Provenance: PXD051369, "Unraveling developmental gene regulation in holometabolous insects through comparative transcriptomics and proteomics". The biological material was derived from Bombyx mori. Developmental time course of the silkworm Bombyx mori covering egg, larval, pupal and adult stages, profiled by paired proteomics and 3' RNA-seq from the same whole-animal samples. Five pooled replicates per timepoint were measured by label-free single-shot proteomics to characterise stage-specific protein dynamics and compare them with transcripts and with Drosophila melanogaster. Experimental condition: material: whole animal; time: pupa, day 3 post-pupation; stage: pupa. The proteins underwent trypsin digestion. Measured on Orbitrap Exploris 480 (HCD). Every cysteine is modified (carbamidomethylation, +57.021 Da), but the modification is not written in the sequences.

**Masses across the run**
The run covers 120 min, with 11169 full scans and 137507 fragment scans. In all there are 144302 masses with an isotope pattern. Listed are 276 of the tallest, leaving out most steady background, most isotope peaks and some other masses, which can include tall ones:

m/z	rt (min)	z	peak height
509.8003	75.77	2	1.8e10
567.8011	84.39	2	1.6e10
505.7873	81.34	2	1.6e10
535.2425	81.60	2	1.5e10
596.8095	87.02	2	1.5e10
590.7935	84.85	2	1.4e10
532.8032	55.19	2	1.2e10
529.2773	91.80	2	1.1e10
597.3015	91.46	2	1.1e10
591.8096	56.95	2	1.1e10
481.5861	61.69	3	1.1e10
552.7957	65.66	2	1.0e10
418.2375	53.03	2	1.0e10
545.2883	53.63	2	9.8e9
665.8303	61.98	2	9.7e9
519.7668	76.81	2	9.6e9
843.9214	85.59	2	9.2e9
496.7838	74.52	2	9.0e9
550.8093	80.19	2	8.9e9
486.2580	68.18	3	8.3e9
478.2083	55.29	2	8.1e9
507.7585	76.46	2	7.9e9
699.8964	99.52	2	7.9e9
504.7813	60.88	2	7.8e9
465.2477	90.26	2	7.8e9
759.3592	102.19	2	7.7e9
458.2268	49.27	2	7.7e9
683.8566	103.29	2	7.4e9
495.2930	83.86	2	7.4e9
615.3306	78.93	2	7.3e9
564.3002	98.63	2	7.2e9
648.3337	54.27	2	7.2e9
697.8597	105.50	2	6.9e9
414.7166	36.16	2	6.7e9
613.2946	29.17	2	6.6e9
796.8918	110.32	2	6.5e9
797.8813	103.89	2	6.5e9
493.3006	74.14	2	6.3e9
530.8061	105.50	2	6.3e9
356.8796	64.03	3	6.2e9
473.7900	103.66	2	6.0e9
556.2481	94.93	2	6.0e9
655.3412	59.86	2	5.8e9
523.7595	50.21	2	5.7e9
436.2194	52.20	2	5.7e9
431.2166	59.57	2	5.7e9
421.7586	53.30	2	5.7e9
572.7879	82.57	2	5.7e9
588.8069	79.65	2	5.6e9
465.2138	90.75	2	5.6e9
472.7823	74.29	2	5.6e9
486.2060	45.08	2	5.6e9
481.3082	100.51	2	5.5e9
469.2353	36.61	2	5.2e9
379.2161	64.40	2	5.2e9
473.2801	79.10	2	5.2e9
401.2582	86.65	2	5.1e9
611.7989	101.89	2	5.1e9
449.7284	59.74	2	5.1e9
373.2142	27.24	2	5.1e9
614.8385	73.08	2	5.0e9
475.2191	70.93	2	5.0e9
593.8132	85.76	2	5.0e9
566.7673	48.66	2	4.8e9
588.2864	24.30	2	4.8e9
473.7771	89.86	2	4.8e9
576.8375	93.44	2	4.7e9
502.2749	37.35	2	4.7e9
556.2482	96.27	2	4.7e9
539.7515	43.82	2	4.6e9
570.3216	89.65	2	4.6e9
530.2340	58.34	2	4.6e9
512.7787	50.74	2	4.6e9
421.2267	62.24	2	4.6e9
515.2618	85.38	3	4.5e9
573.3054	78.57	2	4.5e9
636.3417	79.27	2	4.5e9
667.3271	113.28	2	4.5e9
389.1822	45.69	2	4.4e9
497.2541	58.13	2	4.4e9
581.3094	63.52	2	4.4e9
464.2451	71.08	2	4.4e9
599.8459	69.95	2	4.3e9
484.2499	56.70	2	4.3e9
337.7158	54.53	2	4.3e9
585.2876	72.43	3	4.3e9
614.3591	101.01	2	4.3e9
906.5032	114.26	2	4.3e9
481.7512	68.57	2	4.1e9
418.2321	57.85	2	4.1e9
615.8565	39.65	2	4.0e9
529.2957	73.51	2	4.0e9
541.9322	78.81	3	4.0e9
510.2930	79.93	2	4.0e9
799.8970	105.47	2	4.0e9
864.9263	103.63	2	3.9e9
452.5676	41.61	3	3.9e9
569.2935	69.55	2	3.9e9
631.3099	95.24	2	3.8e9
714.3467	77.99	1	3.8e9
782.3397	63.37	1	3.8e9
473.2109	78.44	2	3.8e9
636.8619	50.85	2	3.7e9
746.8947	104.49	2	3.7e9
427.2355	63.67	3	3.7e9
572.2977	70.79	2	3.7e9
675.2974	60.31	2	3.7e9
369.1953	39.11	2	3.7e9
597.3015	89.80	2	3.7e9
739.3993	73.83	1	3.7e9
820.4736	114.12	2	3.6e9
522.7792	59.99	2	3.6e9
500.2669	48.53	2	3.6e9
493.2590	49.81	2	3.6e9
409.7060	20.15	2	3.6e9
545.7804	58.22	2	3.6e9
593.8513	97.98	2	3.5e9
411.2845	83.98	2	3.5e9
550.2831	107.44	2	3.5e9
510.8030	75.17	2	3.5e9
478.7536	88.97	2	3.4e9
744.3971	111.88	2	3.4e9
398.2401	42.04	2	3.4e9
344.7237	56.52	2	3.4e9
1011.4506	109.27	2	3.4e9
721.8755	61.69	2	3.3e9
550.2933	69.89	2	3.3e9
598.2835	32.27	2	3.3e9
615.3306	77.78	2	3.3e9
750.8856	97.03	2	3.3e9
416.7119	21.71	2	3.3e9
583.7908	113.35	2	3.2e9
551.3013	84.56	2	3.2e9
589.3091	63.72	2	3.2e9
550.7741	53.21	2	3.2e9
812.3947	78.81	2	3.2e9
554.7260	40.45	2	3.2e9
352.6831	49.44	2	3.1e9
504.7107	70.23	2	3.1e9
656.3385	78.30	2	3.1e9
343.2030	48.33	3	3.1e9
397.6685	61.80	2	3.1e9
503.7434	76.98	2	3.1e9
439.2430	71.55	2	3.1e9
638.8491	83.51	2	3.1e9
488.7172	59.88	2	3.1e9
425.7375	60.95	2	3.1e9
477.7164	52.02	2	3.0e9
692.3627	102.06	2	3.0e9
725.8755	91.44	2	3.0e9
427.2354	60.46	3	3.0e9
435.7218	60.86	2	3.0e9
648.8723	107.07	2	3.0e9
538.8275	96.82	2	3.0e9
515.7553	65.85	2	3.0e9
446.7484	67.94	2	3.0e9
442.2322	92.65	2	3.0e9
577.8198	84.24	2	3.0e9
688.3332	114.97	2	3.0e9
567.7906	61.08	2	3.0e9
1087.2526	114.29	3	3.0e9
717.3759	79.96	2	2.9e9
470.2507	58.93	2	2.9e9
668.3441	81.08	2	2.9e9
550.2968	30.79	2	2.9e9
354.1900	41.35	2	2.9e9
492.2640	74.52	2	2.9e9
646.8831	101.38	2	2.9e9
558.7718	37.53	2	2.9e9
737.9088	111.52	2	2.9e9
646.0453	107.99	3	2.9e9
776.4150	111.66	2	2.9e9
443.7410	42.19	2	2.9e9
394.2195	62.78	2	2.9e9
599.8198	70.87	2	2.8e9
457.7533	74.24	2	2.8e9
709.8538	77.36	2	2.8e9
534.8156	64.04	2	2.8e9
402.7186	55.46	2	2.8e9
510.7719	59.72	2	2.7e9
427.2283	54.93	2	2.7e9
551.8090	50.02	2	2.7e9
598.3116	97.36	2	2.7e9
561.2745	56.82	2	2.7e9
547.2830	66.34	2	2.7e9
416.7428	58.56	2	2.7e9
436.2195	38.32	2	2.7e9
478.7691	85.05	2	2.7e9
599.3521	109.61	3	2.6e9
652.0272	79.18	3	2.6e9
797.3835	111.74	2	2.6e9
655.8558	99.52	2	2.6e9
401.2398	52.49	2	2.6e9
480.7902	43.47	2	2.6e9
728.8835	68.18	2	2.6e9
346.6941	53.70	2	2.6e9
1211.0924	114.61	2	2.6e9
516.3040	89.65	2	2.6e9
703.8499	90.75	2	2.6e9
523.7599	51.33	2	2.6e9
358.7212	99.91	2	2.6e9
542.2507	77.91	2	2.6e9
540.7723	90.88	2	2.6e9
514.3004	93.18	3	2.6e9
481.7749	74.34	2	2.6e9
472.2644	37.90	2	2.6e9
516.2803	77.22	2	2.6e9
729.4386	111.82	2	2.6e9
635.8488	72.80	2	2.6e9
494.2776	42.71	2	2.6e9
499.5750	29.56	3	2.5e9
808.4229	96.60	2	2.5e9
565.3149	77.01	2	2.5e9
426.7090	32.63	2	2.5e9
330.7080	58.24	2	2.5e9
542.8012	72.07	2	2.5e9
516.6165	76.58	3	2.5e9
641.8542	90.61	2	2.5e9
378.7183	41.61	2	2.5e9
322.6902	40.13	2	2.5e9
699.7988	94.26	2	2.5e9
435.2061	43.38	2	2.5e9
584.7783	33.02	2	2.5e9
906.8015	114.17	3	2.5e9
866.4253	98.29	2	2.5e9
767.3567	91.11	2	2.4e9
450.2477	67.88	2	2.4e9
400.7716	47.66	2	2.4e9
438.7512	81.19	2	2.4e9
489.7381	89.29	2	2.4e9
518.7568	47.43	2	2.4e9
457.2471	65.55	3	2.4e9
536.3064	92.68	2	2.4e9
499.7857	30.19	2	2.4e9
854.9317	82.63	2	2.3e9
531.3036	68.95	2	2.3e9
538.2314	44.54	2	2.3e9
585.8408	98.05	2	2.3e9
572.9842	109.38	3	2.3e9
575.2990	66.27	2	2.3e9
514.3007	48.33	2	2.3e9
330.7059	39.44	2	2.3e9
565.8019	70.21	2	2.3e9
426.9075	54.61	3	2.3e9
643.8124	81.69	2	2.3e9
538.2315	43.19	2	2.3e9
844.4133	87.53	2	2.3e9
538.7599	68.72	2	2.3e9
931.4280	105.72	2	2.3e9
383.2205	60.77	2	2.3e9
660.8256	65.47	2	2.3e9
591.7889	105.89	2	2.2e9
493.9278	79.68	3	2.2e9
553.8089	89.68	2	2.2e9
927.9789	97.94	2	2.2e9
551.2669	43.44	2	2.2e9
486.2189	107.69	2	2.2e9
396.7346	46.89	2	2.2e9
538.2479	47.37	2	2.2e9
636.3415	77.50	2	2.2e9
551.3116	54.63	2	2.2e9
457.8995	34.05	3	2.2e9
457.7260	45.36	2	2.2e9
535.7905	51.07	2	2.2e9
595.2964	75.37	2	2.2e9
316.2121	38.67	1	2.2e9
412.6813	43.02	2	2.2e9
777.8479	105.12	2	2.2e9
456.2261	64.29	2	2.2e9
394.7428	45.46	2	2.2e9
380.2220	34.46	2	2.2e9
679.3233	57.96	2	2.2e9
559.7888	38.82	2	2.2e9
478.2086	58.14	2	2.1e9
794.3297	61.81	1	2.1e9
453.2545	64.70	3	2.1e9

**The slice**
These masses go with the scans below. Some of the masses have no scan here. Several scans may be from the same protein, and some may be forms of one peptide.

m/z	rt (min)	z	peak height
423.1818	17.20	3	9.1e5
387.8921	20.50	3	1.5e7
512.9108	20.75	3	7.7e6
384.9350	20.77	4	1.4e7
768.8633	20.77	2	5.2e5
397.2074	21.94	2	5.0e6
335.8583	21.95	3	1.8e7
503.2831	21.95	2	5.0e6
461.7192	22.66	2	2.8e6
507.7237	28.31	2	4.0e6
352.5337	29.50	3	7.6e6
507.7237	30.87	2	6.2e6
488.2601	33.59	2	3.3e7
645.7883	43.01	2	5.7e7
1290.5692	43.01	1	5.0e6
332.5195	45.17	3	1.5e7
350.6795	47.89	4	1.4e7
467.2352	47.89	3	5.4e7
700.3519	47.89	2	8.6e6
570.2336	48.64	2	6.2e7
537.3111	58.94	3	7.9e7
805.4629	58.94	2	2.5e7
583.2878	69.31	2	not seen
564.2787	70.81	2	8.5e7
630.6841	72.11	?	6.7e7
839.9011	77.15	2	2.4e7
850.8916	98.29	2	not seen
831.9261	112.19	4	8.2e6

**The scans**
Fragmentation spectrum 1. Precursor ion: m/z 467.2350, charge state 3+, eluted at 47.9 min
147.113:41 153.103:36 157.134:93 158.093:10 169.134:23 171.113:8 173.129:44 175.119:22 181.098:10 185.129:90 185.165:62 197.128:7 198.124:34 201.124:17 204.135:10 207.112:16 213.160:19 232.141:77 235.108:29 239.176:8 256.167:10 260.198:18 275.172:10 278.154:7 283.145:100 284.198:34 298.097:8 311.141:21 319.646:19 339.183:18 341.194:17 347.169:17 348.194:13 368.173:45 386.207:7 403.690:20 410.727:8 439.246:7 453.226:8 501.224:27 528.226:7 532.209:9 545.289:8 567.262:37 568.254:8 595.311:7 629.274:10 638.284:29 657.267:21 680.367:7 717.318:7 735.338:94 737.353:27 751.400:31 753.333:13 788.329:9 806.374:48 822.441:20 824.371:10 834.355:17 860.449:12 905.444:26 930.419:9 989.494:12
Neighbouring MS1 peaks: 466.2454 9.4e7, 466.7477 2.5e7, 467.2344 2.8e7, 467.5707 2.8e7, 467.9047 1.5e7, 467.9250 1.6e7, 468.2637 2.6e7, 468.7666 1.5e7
Rank 1: FYALVAPHCHGK (confidence 0.99)
Protein: SMB domain-containing protein (A0A8R1WLT0)
Annotation: 147.113 -> y1, 204.135 -> y2, 341.194 -> y3, 501.224 -> y4, 638.284 -> y5, 319.646 -> y5^2, 735.338 -> y6, 368.173 -> y6^2, 806.374 -> y7, 403.690 -> y7^2, 905.444 -> y8, 453.226 -> y8^2, 545.289 -> y10^2, 311.141 -> b2, 283.145 -> a2, 284.198 -> int. ALV, 348.194 -> int. YAL, 532.209 -> int. PHCH

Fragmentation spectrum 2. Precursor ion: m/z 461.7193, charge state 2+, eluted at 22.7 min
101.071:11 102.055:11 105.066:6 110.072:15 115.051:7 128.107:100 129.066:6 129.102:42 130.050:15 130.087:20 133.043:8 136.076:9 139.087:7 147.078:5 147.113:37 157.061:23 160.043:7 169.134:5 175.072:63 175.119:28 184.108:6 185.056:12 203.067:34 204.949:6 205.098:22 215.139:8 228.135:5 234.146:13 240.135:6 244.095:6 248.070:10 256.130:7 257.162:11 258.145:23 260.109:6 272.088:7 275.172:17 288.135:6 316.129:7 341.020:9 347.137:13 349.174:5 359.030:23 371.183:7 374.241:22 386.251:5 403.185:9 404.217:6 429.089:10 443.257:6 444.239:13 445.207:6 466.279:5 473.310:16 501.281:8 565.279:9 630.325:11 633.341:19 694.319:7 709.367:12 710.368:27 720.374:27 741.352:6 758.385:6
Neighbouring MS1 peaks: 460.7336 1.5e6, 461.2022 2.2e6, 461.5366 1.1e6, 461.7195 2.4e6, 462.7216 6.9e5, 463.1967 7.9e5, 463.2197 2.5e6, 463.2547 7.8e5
Rank 1: DSSCVVQK (confidence 0.99)
Protein: SMB domain-containing protein (A0A8R1WLT0)
Annotation: 147.113 -> y1, 275.172 -> y2, 374.241 -> y3, 473.310 -> y4, 633.341 -> y5, 720.374 -> y6, 203.067 -> b2, 129.102 -> y1-18, 130.087 -> y1-17, 257.162 -> y2-18, 258.145 -> y2-17, 185.056 -> b2-18, 272.088 -> b3-18, 175.072 -> a2, 347.137 -> int. SCV, 101.071 -> imm(Q), 133.043 -> imm(C(cam))

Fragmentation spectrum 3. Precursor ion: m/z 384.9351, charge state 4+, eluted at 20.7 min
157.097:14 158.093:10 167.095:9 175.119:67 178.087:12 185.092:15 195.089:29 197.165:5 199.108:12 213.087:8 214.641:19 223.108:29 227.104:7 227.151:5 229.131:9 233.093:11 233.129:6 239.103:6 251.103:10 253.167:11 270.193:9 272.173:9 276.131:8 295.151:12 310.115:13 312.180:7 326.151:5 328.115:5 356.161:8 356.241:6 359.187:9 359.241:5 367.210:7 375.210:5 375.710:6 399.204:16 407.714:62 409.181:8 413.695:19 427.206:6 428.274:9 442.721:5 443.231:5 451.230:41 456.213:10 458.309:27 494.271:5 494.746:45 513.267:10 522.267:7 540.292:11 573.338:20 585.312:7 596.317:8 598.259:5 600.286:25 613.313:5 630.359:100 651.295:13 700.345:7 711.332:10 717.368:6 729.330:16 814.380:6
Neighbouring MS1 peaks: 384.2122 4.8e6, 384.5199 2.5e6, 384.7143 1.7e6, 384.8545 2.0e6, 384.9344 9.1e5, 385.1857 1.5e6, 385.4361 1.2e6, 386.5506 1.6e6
Rank 1: LRNPDDPESNSHR (confidence 0.99)
Protein: SMB domain-containing protein (A0A8R1WLT0)
Annotation: 175.119 -> y1, 312.180 -> y2, 600.286 -> y5, 729.330 -> y6, 413.695 -> y7^2, 276.131 -> y7^3, 270.193 -> b2, 596.317 -> b5, 158.093 -> y1-17, 295.151 -> y2-17, 356.161 -> y6-18^2, 253.167 -> b2-17, 367.210 -> b3-17, 356.241 -> a3, 328.115 -> int. PDD
Probable second peptide in the scan: HGDVIAR/2 at m/z 384.21, with 195.089 -> b2, 310.115 -> b3, 359.241 -> y3, 458.309 -> y4, 522.267 -> b5, 573.338 -> y5, 630.359 -> y6

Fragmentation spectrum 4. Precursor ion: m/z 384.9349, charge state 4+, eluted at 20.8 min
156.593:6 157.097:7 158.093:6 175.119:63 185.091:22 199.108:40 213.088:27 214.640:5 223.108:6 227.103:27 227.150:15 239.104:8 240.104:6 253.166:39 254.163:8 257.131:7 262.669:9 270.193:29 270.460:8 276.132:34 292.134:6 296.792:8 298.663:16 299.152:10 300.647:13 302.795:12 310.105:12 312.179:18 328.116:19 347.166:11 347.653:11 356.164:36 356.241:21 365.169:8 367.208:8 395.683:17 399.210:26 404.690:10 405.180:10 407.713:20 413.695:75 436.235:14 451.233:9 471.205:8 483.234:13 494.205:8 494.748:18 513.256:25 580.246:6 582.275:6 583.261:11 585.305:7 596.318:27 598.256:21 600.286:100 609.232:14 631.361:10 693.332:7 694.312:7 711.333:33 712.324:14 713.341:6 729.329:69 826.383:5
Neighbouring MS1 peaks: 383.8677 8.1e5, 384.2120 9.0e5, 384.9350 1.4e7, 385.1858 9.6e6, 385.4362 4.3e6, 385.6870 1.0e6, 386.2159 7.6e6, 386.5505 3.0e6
Same precursor as scan 3 and at about the same time. Shared peaks include scan 3's b2, b5, y1, y2, y5, y6, y7^2 and y7^3.
Rank 1: LRNPDDPESNSHR (confidence 0.99)
Protein: SMB domain-containing protein (A0A8R1WLT0)
Annotation: 175.119 -> y1, 312.179 -> y2, 156.593 -> y2^2, 399.210 -> y3, 513.256 -> y4, 257.131 -> y4^2, 600.286 -> y5, 300.647 -> y5^2, 729.329 -> y6, 365.169 -> y6^2, 826.383 -> y7, 413.695 -> y7^2, 276.132 -> y7^3, 471.205 -> y8^2, 712.324 -> y12^2, 270.193 -> b2, 596.318 -> b5, 298.663 -> b5^2, 158.093 -> y1-17, 582.275 -> y5-18, 583.261 -> y5-17, 292.134 -> y5-17^2, 356.164 -> y6-18^2, 404.690 -> y7-18^2, 405.180 -> y7-17^2, 253.166 -> b2-17, 367.208 -> b3-17, 693.332 -> b6-18, 694.312 -> b6-17, 347.166 -> b6-18^2, 356.241 -> a3, 185.091 -> int. PD-28, 199.108 -> int. PE-28, 213.088 -> int. PD, 227.103 -> int. PE, 328.116 -> int. PDD, 483.234 -> int. RNPD

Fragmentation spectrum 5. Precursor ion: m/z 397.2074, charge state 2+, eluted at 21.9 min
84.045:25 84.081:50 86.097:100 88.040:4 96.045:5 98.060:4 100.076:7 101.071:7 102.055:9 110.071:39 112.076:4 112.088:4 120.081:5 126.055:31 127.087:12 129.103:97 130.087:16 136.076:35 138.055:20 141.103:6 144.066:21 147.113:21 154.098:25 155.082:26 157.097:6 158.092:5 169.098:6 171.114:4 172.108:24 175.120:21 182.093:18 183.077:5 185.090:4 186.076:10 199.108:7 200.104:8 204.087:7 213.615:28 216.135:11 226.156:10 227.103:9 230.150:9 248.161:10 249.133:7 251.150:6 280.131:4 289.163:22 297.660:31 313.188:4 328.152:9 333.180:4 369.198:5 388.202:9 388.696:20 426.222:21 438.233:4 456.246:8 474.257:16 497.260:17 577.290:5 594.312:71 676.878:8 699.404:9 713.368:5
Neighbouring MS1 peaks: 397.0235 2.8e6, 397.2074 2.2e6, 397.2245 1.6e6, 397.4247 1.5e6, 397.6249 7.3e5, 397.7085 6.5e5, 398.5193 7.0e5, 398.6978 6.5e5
Rank 1: QAPAHGGR (confidence 0.99)
Protein: SMB domain-containing protein (A0A8R1WLT0)
Annotation: 175.120 -> y1, 289.163 -> y3, 426.222 -> y4, 213.615 -> y4^2, 497.260 -> y5, 249.133 -> y5^2, 594.312 -> y6, 297.660 -> y6^2, 333.180 -> y7^2, 200.104 -> b2, 158.092 -> y1-17, 577.290 -> y6-17, 182.093 -> b2-18, 183.077 -> b2-17, 280.131 -> b3-17, 101.071 -> a1, 172.108 -> a2, 388.202 -> precursor-18^2, 388.696 -> precursor-17^2, 84.045 -> imm(Q-17), 110.071 -> imm(H), 112.088 -> imm(R-17)

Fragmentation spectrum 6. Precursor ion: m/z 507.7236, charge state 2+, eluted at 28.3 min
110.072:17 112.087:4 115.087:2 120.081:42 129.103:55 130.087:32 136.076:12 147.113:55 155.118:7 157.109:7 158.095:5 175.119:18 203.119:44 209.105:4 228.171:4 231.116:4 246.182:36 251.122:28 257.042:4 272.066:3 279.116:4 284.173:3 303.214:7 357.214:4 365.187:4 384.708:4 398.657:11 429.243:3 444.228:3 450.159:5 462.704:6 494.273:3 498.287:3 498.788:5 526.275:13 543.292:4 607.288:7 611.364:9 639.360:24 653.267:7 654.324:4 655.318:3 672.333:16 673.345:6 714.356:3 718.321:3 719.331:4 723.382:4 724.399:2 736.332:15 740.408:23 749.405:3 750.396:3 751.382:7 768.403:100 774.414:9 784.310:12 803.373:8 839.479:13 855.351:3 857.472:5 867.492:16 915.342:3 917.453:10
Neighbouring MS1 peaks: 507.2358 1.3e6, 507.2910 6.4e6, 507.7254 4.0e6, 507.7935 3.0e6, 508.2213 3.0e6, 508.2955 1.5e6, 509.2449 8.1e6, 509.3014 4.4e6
Rank 1: FMENQM[Oxidation]AK (confidence 0.98)
Protein: Ribulose-phosphate 3-epimerase (A0A8R2ANP5)
Annotation: 147.113 -> y1, 365.187 -> y3, 607.288 -> y5, 736.332 -> y6, 279.116 -> b2, 129.103 -> y1-18, 130.087 -> y1-17, 429.243 -> y4-64, 543.292 -> y5-64, 672.333 -> y6-64, 718.321 -> y6-18, 803.373 -> y7-64, 251.122 -> a2, 120.081 -> imm(F)

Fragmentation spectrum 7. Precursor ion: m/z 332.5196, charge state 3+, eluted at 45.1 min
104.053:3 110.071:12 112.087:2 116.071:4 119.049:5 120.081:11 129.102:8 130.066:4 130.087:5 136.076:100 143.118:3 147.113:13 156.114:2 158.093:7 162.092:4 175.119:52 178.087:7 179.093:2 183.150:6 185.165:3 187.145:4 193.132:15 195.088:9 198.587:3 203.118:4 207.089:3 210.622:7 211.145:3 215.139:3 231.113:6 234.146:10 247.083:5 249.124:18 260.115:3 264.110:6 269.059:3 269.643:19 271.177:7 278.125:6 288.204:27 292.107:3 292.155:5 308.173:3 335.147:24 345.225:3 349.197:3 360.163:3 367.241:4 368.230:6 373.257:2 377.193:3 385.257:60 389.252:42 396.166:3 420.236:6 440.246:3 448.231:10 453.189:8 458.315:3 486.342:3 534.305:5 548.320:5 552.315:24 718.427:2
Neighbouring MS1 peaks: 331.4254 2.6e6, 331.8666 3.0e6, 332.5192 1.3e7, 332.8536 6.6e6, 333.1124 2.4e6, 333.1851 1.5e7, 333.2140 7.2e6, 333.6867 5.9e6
Rank 1: unidentified

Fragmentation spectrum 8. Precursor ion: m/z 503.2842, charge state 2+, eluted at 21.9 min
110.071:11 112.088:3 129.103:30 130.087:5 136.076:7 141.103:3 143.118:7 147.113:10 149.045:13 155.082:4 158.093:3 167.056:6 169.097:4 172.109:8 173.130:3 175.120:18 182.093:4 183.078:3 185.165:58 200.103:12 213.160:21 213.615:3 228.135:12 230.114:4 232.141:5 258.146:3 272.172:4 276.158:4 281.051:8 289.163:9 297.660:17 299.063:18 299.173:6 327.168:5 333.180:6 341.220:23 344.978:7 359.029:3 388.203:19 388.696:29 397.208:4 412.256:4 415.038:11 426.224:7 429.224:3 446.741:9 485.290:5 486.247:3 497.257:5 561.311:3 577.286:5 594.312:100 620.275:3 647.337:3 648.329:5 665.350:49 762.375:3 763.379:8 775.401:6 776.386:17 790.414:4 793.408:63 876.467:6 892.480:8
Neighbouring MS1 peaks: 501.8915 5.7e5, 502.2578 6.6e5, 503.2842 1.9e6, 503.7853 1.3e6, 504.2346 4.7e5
Relative to scan 5, the neutral mass is about 212.15 Da heavier. The two peak together, so the shorter may have broken off the longer in the ion source. The peaks in common include that scan's y1, y3, y4, y5, y6, y6^2 and y7^2. Shifted by that mass: scan 5's b2 to 412.256 (b4 here).
Rank 1: IVQAPAHGGR (confidence 0.99)
Protein: SMB domain-containing protein (A0A8R1WLT0)
Annotation: 175.120 -> y1, 232.141 -> y2, 289.163 -> y3, 426.224 -> y4, 497.257 -> y5, 594.312 -> y6, 297.660 -> y6^2, 665.350 -> y7, 333.180 -> y7^2, 793.408 -> y8, 397.208 -> y8^2, 892.480 -> y9, 446.741 -> y9^2, 213.160 -> b2, 341.220 -> b3, 412.256 -> b4, 158.093 -> y1-17, 577.286 -> y6-17, 648.329 -> y7-17, 776.386 -> y8-17, 388.696 -> y8-17^2, 185.165 -> a2, 141.103 -> int. AP-28, 169.097 -> int. AP, 172.109 -> int. QA-28, 200.103 -> int. QA, 228.135 -> int. VQ, 299.173 -> int. VQA, 110.071 -> imm(H), 112.088 -> imm(R-17)

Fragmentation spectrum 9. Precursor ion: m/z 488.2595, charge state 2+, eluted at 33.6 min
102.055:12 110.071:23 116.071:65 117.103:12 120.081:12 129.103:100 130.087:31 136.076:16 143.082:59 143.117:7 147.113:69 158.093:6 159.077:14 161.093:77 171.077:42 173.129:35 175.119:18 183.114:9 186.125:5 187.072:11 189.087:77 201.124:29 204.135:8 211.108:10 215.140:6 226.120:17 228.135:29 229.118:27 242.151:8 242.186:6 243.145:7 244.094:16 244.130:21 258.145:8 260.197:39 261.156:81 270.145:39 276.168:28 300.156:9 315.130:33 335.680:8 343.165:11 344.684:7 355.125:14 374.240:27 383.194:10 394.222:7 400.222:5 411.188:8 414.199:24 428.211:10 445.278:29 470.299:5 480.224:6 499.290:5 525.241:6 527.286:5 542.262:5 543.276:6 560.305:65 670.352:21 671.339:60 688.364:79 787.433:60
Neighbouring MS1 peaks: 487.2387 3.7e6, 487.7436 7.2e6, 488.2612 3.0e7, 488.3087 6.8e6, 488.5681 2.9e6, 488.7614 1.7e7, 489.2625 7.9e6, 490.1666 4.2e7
Rank 1: STVQDAINK (confidence 0.99)
Protein: Ribulose-phosphate 3-epimerase (A0A8R2ANP5)
Annotation: 147.113 -> y1, 261.156 -> y2, 374.240 -> y3, 445.278 -> y4, 560.305 -> y5, 688.364 -> y6, 344.684 -> y6^2, 787.433 -> y7, 394.222 -> y7^2, 189.087 -> b2, 129.103 -> y1-18, 130.087 -> y1-17, 243.145 -> y2-18, 244.130 -> y2-17, 543.276 -> y5-17, 670.352 -> y6-18, 671.339 -> y6-17, 335.680 -> y6-18^2, 171.077 -> b2-18, 270.145 -> b3-18, 161.093 -> a2, 159.077 -> int. DA-28, 173.129 -> int. TV-28, 183.114 -> int. TV-18, 187.072 -> int. DA, 201.124 -> int. TV, 228.135 -> int. VQ, 244.094 -> int. QD, 300.156 -> int. DAI, 315.130 -> int. QDA, 414.199 -> int. VQDA

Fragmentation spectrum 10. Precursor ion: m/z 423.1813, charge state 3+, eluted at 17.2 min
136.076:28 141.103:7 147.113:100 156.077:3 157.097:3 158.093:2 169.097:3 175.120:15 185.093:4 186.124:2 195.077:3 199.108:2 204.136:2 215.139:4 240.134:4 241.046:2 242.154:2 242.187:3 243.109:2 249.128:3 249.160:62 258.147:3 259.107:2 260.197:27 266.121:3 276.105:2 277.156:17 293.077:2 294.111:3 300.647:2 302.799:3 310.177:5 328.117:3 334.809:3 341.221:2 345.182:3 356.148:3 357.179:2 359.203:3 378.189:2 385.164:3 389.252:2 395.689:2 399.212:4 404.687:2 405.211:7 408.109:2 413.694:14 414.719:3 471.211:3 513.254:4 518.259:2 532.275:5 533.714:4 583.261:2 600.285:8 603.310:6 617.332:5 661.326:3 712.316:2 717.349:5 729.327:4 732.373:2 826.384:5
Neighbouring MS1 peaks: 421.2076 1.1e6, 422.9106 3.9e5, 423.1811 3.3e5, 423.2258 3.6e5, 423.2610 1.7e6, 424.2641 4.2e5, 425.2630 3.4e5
Against scan 4, the neutral mass is about 269.19 Da lighter. Recurring here: scan 4's y3, y4, y5, y5^2, y6, y7, y7^2 and y8^2.
Rank 1: NPDDPESNSHR (confidence 0.90)
Protein: SMB domain-containing protein (A0A8R1WLT0)
Annotation: 175.120 -> y1, 399.212 -> y3, 513.254 -> y4, 600.285 -> y5, 300.647 -> y5^2, 729.327 -> y6, 826.384 -> y7, 413.694 -> y7^2, 471.211 -> y8^2, 158.093 -> y1-17, 583.261 -> y5-17, 404.687 -> y7-18^2, 195.077 -> b2-17

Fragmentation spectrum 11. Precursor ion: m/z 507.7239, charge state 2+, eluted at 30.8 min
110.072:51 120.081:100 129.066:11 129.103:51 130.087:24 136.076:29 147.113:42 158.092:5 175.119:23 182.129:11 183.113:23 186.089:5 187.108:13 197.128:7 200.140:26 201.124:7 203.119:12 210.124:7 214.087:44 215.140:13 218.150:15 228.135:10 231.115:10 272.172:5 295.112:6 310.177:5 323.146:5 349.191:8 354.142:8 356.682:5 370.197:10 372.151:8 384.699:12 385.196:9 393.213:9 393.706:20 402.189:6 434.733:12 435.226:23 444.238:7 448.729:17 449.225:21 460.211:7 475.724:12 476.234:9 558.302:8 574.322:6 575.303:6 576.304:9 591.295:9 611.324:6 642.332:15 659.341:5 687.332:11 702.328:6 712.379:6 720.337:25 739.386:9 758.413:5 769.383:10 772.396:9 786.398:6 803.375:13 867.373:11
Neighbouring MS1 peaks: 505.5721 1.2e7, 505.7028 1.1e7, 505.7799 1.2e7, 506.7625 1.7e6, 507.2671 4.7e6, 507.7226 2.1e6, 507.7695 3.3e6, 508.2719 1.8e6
Rank 1: FM[Oxidation]ENQMAK (confidence 0.99)
Protein: Ribulose-phosphate 3-epimerase (A0A8R2ANP5)
Annotation: 147.113 -> y1, 218.150 -> y2, 349.191 -> y3, 591.295 -> y5, 720.337 -> y6, 867.373 -> y7, 295.112 -> b2, 129.103 -> y1-18, 130.087 -> y1-17, 200.140 -> y2-18, 201.124 -> y2-17, 702.328 -> y6-18, 803.375 -> y7-64, 231.115 -> b2-64, 475.724 -> precursor-64^2, 354.142 -> int. ENQ-18, 372.151 -> int. ENQ, 120.081 -> imm(F)

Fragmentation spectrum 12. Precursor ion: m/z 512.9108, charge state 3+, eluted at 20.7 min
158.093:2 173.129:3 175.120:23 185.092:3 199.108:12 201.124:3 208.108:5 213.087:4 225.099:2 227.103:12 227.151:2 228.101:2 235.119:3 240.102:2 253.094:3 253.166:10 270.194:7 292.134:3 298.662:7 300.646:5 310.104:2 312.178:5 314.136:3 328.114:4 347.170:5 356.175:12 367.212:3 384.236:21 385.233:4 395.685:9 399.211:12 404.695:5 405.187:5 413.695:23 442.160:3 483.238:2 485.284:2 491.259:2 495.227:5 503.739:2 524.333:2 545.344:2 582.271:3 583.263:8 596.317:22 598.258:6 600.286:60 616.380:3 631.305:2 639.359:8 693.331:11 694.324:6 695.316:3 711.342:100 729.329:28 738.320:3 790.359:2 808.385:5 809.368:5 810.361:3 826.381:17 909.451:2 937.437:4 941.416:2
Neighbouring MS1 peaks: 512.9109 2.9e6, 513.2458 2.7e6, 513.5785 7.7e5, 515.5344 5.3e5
The same neutral mass as scan 4, in a different charge state and at about the same time. The peaks in common include scan 4's y1, y2, y3, y5, y5^2, y6, y7 and y7^2.
Rank 1: LRNPDDPESNSHR (confidence 0.99)
Protein: SMB domain-containing protein (A0A8R1WLT0)
Annotation: 175.120 -> y1, 312.178 -> y2, 399.211 -> y3, 600.286 -> y5, 300.646 -> y5^2, 729.329 -> y6, 826.381 -> y7, 413.695 -> y7^2, 941.416 -> y8, 270.194 -> b2, 384.236 -> b3, 596.317 -> b5, 298.662 -> b5^2, 711.342 -> b6, 356.175 -> b6^2, 937.437 -> b8, 158.093 -> y1-17, 582.271 -> y5-18, 583.263 -> y5-17, 292.134 -> y5-17^2, 253.166 -> b2-17, 367.212 -> b3-17, 693.331 -> b6-18, 347.170 -> b6-18^2, 503.739 -> b9-18^2, 185.092 -> int. PD-28, 199.108 -> int. PE-28, 213.087 -> int. PD, 225.099 -> int. SH, 227.103 -> int. PE, 314.136 -> int. PES, 328.114 -> int. PDD, 442.160 -> int. NPDD

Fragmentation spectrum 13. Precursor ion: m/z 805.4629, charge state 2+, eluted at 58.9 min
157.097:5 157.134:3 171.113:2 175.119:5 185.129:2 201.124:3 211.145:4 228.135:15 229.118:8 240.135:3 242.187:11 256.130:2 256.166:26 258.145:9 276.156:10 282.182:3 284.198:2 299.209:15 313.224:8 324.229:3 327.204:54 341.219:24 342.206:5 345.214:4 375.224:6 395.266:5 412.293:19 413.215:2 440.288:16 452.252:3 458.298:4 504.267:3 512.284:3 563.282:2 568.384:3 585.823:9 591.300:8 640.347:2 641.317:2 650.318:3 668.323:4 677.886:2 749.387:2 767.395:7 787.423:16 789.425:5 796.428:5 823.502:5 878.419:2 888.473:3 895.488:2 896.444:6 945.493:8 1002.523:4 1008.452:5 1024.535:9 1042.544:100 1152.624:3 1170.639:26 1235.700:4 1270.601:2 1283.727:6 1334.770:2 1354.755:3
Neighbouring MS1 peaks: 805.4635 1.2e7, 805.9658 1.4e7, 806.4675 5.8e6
Rank 1: VGVAIKPGTPVSEVEK (confidence 0.99)
Protein: Ribulose-phosphate 3-epimerase (A0A8R2ANP5)
Annotation: 276.156 -> y2, 375.224 -> y3, 504.267 -> y4, 591.300 -> y5, 787.423 -> y7, 888.473 -> y8, 945.493 -> y9, 1042.544 -> y10, 1170.639 -> y11, 585.823 -> y11^2, 1283.727 -> y12, 1354.755 -> y13, 677.886 -> y13^2, 157.097 -> b2, 256.166 -> b3, 327.204 -> b4, 440.288 -> b5, 568.384 -> b6, 823.502 -> b9, 1235.700 -> b13, 1334.770 -> b14, 258.145 -> y2-18, 1024.535 -> y10-18, 1152.624 -> y11-18, 299.209 -> a4, 412.293 -> a5, 157.134 -> int. AI-28, 171.113 -> int. VA, 185.129 -> int. AI, 201.124 -> int. EV-28, 228.135 -> int. GVA, 229.118 -> int. EV, 242.187 -> int. IK, 256.130 -> int. PGT, 284.198 -> int. VAI, 313.224 -> int. AIK, 341.219 -> int. GVAI, 452.252 -> int. PGTPV, 641.317 -> int. PVSEVE

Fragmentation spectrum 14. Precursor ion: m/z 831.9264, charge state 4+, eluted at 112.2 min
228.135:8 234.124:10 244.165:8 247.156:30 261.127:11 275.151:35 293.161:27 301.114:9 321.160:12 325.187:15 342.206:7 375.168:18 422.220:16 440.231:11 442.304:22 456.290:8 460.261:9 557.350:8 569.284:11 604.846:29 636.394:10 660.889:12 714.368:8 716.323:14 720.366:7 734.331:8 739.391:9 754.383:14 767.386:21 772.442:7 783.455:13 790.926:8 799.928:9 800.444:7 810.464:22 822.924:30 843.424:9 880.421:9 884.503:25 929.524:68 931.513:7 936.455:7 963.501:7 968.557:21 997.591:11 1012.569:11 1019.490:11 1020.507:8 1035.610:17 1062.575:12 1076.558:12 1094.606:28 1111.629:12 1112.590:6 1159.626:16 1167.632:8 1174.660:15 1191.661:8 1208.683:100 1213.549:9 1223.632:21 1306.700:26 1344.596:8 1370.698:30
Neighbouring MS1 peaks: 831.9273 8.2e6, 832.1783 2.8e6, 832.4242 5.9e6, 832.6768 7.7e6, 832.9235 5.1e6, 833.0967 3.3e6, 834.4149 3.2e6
Rank 1: LLDNGADYLHLDVMDGQFVPNLTFGHPVVK (confidence 0.90)
Protein: Ribulose-phosphate 3-epimerase (A0A8R2ANP5)
Annotation: 442.304 -> y4, 783.455 -> y7, 884.503 -> y8, 997.591 -> y9, 1111.629 -> y10, 1208.683 -> y11, 604.846 -> y11^2, 342.206 -> b3, 720.366 -> b13^2, 1094.606 -> y10-17, 1191.661 -> y11-17, 1223.632 -> y22-17^2, 301.114 -> int. DGQ, 325.187 -> int. PNL

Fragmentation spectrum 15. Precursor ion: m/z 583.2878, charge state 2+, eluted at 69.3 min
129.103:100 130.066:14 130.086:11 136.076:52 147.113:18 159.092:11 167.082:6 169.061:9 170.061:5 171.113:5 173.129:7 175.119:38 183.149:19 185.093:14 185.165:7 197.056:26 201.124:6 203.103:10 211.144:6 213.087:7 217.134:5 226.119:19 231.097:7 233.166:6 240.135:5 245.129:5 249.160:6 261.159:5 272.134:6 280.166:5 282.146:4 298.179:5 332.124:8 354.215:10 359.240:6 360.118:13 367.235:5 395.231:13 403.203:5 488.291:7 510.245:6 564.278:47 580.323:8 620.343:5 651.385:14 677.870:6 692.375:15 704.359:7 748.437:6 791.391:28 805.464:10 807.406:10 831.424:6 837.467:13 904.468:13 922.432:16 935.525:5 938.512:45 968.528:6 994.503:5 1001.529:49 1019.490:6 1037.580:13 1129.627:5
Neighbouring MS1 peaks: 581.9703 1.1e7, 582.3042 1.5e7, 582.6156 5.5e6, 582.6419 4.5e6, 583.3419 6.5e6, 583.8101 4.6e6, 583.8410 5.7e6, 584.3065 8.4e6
Rank 1: no reliable match

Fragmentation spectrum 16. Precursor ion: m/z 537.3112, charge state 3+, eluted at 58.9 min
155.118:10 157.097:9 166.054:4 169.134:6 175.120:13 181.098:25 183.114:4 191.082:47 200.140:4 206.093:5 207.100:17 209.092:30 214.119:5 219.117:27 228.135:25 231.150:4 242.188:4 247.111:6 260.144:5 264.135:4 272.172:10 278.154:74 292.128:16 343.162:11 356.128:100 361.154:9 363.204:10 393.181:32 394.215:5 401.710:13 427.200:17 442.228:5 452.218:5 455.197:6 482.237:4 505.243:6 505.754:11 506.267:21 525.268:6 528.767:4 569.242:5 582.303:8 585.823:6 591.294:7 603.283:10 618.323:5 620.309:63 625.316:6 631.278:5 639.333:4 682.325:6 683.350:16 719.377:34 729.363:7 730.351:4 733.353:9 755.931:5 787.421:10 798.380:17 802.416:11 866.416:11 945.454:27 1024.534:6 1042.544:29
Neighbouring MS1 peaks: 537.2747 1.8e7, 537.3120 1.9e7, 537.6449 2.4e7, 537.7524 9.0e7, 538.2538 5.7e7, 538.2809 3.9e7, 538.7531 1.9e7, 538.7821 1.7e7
The same neutral mass as scan 13, at another charge and at about the same time. Recurring here: that scan's b2, y5, y7, y10 and y11^2.
Rank 1: VGVAIKPGTPVSEVEK (confidence 0.90)
Protein: Ribulose-phosphate 3-epimerase (A0A8R2ANP5)
Annotation: 591.294 -> y5, 787.421 -> y7, 394.215 -> y7^2, 1042.544 -> y10, 585.823 -> y11^2, 755.931 -> y15^2, 157.097 -> b2, 1024.534 -> y10-18

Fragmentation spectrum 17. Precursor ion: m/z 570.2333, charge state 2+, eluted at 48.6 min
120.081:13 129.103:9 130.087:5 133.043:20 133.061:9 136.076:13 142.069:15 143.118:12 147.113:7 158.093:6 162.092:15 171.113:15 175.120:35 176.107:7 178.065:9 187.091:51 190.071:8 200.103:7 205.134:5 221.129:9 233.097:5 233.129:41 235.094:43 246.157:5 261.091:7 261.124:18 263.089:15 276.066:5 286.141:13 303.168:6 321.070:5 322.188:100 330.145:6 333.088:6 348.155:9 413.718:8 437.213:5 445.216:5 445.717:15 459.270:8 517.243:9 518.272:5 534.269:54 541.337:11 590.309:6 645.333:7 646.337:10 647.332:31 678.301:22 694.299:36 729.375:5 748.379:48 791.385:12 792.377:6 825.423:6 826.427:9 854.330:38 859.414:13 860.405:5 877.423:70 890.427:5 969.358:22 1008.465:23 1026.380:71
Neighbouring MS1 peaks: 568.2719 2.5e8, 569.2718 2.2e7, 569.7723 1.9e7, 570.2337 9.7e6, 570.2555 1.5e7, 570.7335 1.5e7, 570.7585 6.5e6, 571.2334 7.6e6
Rank 1: LGDCCPDFR (confidence 0.99)
Protein: SMB domain-containing protein (A0A8R1WLT0)
Annotation: 175.120 -> y1, 322.188 -> y2, 437.213 -> y3, 534.269 -> y4, 694.299 -> y5, 854.330 -> y6, 969.358 -> y7, 1026.380 -> y8, 171.113 -> b2, 286.141 -> b3, 158.093 -> y1-17, 517.243 -> y4-17, 143.118 -> a2, 333.088 -> int. GDC, 120.081 -> imm(F), 133.043 -> imm(C(cam))
Probable second peptide in the scan: MMETGMNVAR/2 at m/z 570.25, with 246.157 -> y2, 263.089 -> b2, 459.270 -> y4, 590.309 -> y5, 647.332 -> y6, 748.379 -> y7, 877.423 -> y8, 1008.465 -> y9

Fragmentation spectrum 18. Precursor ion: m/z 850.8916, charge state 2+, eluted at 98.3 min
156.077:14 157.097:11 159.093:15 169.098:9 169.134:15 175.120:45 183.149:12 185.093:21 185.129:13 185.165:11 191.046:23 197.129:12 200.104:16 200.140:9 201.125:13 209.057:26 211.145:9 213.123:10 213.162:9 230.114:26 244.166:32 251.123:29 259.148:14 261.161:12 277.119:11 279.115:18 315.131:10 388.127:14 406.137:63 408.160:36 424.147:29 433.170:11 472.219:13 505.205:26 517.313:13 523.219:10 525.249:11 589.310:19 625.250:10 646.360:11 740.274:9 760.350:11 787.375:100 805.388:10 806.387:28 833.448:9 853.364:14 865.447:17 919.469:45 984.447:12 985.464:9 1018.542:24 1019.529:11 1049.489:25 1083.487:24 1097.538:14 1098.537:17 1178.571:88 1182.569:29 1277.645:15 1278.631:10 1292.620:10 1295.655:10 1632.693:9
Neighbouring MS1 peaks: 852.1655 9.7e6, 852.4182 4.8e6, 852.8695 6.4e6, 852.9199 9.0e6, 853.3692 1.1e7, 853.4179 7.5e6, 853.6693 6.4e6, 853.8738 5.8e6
Rank 1: EGNTVCVLCESAALR + a sodium ion in place of a proton (+21.982 Da) (site open) (confidence 0.90)
Protein: SMB domain-containing protein (A0A8R1WLT0)
Annotation: 175.120 -> y1, 517.313 -> y5, 646.360 -> y6, 806.387 -> y7, 919.469 -> y8, 1018.542 -> y9, 1178.571 -> y10, 1277.645 -> y11, 209.057 -> b2, 424.147 -> b4, 523.219 -> b5, 191.046 -> b2-18, 406.137 -> b4-18, 505.205 -> b5-18, 230.114 -> int. SAA

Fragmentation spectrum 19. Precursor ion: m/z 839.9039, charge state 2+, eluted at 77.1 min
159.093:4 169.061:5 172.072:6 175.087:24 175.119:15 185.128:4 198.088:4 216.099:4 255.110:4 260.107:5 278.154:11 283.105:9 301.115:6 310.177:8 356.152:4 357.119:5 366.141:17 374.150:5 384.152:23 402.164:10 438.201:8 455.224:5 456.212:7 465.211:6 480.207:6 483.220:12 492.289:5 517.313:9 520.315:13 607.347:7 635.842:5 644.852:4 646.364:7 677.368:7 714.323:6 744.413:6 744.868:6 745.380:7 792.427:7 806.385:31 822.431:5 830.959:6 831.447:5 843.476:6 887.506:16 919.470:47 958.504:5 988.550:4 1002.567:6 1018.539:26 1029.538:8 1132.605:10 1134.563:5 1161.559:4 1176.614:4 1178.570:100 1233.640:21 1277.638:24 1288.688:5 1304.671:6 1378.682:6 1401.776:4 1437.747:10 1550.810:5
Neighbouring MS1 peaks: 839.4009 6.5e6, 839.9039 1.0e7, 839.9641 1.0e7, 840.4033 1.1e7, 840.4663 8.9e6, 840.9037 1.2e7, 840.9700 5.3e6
Relative to scan 18, this peptide measures about 21.98 Da lighter. Recurring here: scan 18's y1, y5, y7, y8, y9, y10 and y11. Moved by the same mass: that scan's b4 to 402.164.
Rank 1: EGNTVCVLCESAALR (confidence 0.90)
Protein: SMB domain-containing protein (A0A8R1WLT0)
Annotation: 175.119 -> y1, 517.313 -> y5, 806.385 -> y7, 919.470 -> y8, 1018.539 -> y9, 1178.570 -> y10, 1277.638 -> y11, 1378.682 -> y12, 301.115 -> b3, 402.164 -> b4, 169.061 -> b2-18, 283.105 -> b3-18, 384.152 -> b4-18, 483.220 -> b5-18, 172.072 -> int. GN, 185.128 -> int. AL, 198.088 -> int. NT-18, 216.099 -> int. NT, 260.107 -> int. VC

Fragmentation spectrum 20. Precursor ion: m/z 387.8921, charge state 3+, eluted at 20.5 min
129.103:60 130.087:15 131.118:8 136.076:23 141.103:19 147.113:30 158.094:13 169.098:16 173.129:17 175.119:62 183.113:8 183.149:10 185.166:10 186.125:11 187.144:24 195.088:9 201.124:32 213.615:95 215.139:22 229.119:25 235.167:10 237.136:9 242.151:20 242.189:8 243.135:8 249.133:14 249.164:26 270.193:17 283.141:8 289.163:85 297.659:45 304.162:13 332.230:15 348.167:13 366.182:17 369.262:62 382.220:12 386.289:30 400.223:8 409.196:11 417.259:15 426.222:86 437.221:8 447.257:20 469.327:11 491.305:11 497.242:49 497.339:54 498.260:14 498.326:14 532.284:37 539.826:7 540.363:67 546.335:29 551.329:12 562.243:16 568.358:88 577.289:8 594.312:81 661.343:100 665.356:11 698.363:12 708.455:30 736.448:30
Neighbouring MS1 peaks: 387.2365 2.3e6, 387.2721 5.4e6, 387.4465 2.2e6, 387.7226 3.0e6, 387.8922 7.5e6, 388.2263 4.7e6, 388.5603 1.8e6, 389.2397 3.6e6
Relative to scan 8, the neutral mass is about 156.10 Da heavier. Shared peaks include scan 8's y1, y3, y4, y6, y6^2 and y7. Moved by the same mass: that scan's b2 to 369.262 (b3 here), b4 to 568.358 (b5 here).
Rank 1: RIVQAPAHGGR (confidence 0.99)
Protein: SMB domain-containing protein (A0A8R1WLT0)
Annotation: 175.119 -> y1, 289.163 -> y3, 426.222 -> y4, 213.615 -> y4^2, 249.133 -> y5^2, 594.312 -> y6, 297.659 -> y6^2, 665.356 -> y7, 270.193 -> b2, 369.262 -> b3, 249.164 -> b4^2, 568.358 -> b5, 736.448 -> b7, 158.094 -> y1-17, 409.196 -> y4-17, 577.289 -> y6-17, 551.329 -> b5-17, 540.363 -> a5, 708.455 -> a7, 382.220 -> precursor-17^3, 141.103 -> int. AP-28, 169.098 -> int. AP, 195.088 -> int. HG

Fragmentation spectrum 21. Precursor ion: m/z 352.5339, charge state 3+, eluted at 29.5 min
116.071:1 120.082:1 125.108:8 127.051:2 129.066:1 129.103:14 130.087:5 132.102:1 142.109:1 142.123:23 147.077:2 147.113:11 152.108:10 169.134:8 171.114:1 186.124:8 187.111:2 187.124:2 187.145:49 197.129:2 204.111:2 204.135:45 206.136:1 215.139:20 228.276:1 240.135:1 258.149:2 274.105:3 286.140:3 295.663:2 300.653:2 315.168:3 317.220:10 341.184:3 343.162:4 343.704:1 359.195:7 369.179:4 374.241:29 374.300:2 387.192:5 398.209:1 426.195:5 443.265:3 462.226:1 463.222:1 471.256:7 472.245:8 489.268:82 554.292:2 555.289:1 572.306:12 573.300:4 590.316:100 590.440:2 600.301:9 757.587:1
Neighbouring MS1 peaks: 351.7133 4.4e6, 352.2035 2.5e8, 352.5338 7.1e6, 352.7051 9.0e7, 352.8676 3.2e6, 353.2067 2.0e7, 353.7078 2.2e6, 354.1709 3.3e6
Rank 1: no peptide assigned

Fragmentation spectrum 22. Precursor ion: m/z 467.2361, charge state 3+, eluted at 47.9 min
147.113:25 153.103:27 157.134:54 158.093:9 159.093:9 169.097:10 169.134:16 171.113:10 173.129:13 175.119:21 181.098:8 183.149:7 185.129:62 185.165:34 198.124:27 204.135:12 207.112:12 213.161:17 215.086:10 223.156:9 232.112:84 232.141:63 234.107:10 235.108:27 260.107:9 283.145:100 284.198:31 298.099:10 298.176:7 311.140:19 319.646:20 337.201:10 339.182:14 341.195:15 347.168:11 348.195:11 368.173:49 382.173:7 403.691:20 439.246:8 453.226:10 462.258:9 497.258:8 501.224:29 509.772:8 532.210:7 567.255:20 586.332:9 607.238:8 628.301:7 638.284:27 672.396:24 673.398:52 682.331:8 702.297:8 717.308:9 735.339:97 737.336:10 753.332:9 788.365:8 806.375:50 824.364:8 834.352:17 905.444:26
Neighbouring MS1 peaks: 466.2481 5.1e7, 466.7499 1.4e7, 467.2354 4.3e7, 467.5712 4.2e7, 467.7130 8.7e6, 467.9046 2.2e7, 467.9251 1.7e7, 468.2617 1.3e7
Same precursor as scan 1 and at about the same time. Recurring here: that scan's y5, y5^2, y6, y6^2, y7, y7^2, y8 and y8^2.
Rank 1: FYALVAPHCHGK (confidence 0.99)
Protein: SMB domain-containing protein (A0A8R1WLT0)
Annotation: 147.113 -> y1, 204.135 -> y2, 341.195 -> y3, 501.224 -> y4, 638.284 -> y5, 319.646 -> y5^2, 735.339 -> y6, 368.173 -> y6^2, 806.375 -> y7, 403.691 -> y7^2, 905.444 -> y8, 453.226 -> y8^2, 509.772 -> y9^2, 311.140 -> b2, 382.173 -> b3, 283.145 -> a2, 284.198 -> int. ALV, 348.195 -> int. YAL, 532.210 -> int. PHCH

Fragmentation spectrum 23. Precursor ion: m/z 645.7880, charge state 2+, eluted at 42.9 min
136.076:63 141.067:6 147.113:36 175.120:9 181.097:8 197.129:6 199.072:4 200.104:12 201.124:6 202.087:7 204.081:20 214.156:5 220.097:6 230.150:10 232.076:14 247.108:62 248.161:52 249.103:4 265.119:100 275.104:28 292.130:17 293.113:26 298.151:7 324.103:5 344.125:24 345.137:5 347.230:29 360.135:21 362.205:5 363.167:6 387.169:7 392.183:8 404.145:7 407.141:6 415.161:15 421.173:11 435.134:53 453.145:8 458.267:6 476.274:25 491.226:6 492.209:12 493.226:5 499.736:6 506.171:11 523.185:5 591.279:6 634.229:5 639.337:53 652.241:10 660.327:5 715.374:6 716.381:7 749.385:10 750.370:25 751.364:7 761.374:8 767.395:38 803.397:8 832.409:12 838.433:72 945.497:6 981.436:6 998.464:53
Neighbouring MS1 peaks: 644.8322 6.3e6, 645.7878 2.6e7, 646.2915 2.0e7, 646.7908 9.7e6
Rank 1: EYCAQYEVTK (confidence 0.99)
Protein: SMB domain-containing protein (A0A8R1WLT0)
Annotation: 147.113 -> y1, 248.161 -> y2, 347.230 -> y3, 476.274 -> y4, 639.337 -> y5, 767.395 -> y6, 838.433 -> y7, 998.464 -> y8, 499.736 -> y8^2, 293.113 -> b2, 453.145 -> b3, 652.241 -> b5, 230.150 -> y2-18, 749.385 -> y6-18, 750.370 -> y6-17, 981.436 -> y8-17, 491.226 -> y8-17^2, 275.104 -> b2-18, 435.134 -> b3-18, 506.171 -> b4-18, 634.229 -> b5-18, 265.119 -> a2, 200.104 -> int. AQ, 201.124 -> int. VT, 204.081 -> int. CA-28, 232.076 -> int. CA, 292.130 -> int. QY, 324.103 -> int. YC, 360.135 -> int. CAQ, 363.167 -> int. AQY, 392.183 -> int. YEV, 421.173 -> int. QYE, 492.209 -> int. AQYE, 136.076 -> imm(Y)

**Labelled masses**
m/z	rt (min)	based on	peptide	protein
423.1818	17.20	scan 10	NPDDPESNSHR	SMB domain-containing protein (A0A8R1WLT0)
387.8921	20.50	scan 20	RIVQAPAHGGR	SMB domain-containing protein (A0A8R1WLT0)
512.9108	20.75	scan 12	LRNPDDPESNSHR	SMB domain-containing protein (A0A8R1WLT0)
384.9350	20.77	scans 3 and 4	LRNPDDPESNSHR	SMB domain-containing protein (A0A8R1WLT0)
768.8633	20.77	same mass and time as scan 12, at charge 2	LRNPDDPESNSHR	SMB domain-containing protein (A0A8R1WLT0)
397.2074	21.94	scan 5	QAPAHGGR	SMB domain-containing protein (A0A8R1WLT0)
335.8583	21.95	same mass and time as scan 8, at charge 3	IVQAPAHGGR	SMB domain-containing protein (A0A8R1WLT0)
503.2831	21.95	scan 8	IVQAPAHGGR	SMB domain-containing protein (A0A8R1WLT0)
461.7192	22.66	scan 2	DSSCVVQK	SMB domain-containing protein (A0A8R1WLT0)
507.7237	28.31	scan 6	FMENQM[Oxidation]AK	Ribulose-phosphate 3-epimerase (A0A8R2ANP5)
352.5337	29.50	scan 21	unassigned	-
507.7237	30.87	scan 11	FM[Oxidation]ENQMAK	Ribulose-phosphate 3-epimerase (A0A8R2ANP5)
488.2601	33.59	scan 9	STVQDAINK	Ribulose-phosphate 3-epimerase (A0A8R2ANP5)
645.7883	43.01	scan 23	EYCAQYEVTK	SMB domain-containing protein (A0A8R1WLT0)
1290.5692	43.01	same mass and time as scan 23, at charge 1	EYCAQYEVTK	SMB domain-containing protein (A0A8R1WLT0)
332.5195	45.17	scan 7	unassigned	-
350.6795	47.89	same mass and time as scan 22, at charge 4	FYALVAPHCHGK	SMB domain-containing protein (A0A8R1WLT0)
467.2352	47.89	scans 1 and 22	FYALVAPHCHGK	SMB domain-containing protein (A0A8R1WLT0)
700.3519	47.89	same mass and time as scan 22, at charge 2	FYALVAPHCHGK	SMB domain-containing protein (A0A8R1WLT0)
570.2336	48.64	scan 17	LGDCCPDFR	SMB domain-containing protein (A0A8R1WLT0)
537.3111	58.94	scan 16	VGVAIKPGTPVSEVEK	Ribulose-phosphate 3-epimerase (A0A8R2ANP5)
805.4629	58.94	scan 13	VGVAIKPGTPVSEVEK	Ribulose-phosphate 3-epimerase (A0A8R2ANP5)
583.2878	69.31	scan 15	unassigned	-
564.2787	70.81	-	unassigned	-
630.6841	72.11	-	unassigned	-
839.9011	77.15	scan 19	EGNTVCVLCESAALR	SMB domain-containing protein (A0A8R1WLT0)
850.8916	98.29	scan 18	EGNTVCVLCESAALR and a sodium ion in place of a proton (+21.982 Da), position not fixed by the fragments	SMB domain-containing protein (A0A8R1WLT0)
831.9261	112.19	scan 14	LLDNGADYLHLDVMDGQFVPNLTFGHPVVK	Ribulose-phosphate 3-epimerase (A0A8R2ANP5)

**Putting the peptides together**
- Scans 1, 2, 3, 4, 5, 8, 10, 12, 17, 18, 19, 20, 22 and 23: 10 peptides of SMB domain-containing protein (A0A8R1WLT0). These scans cover residues 33-40, 64-72, 105-115, 170-192, 208-222 and 241-252 of its 275 residues.
- Scans 6, 9, 11, 13, 14 and 16: 4 peptides of Ribulose-phosphate 3-epimerase (A0A8R2ANP5). These scans cover residues 28-57, 116-131, 153-160 and 216-224 of its 224 residues.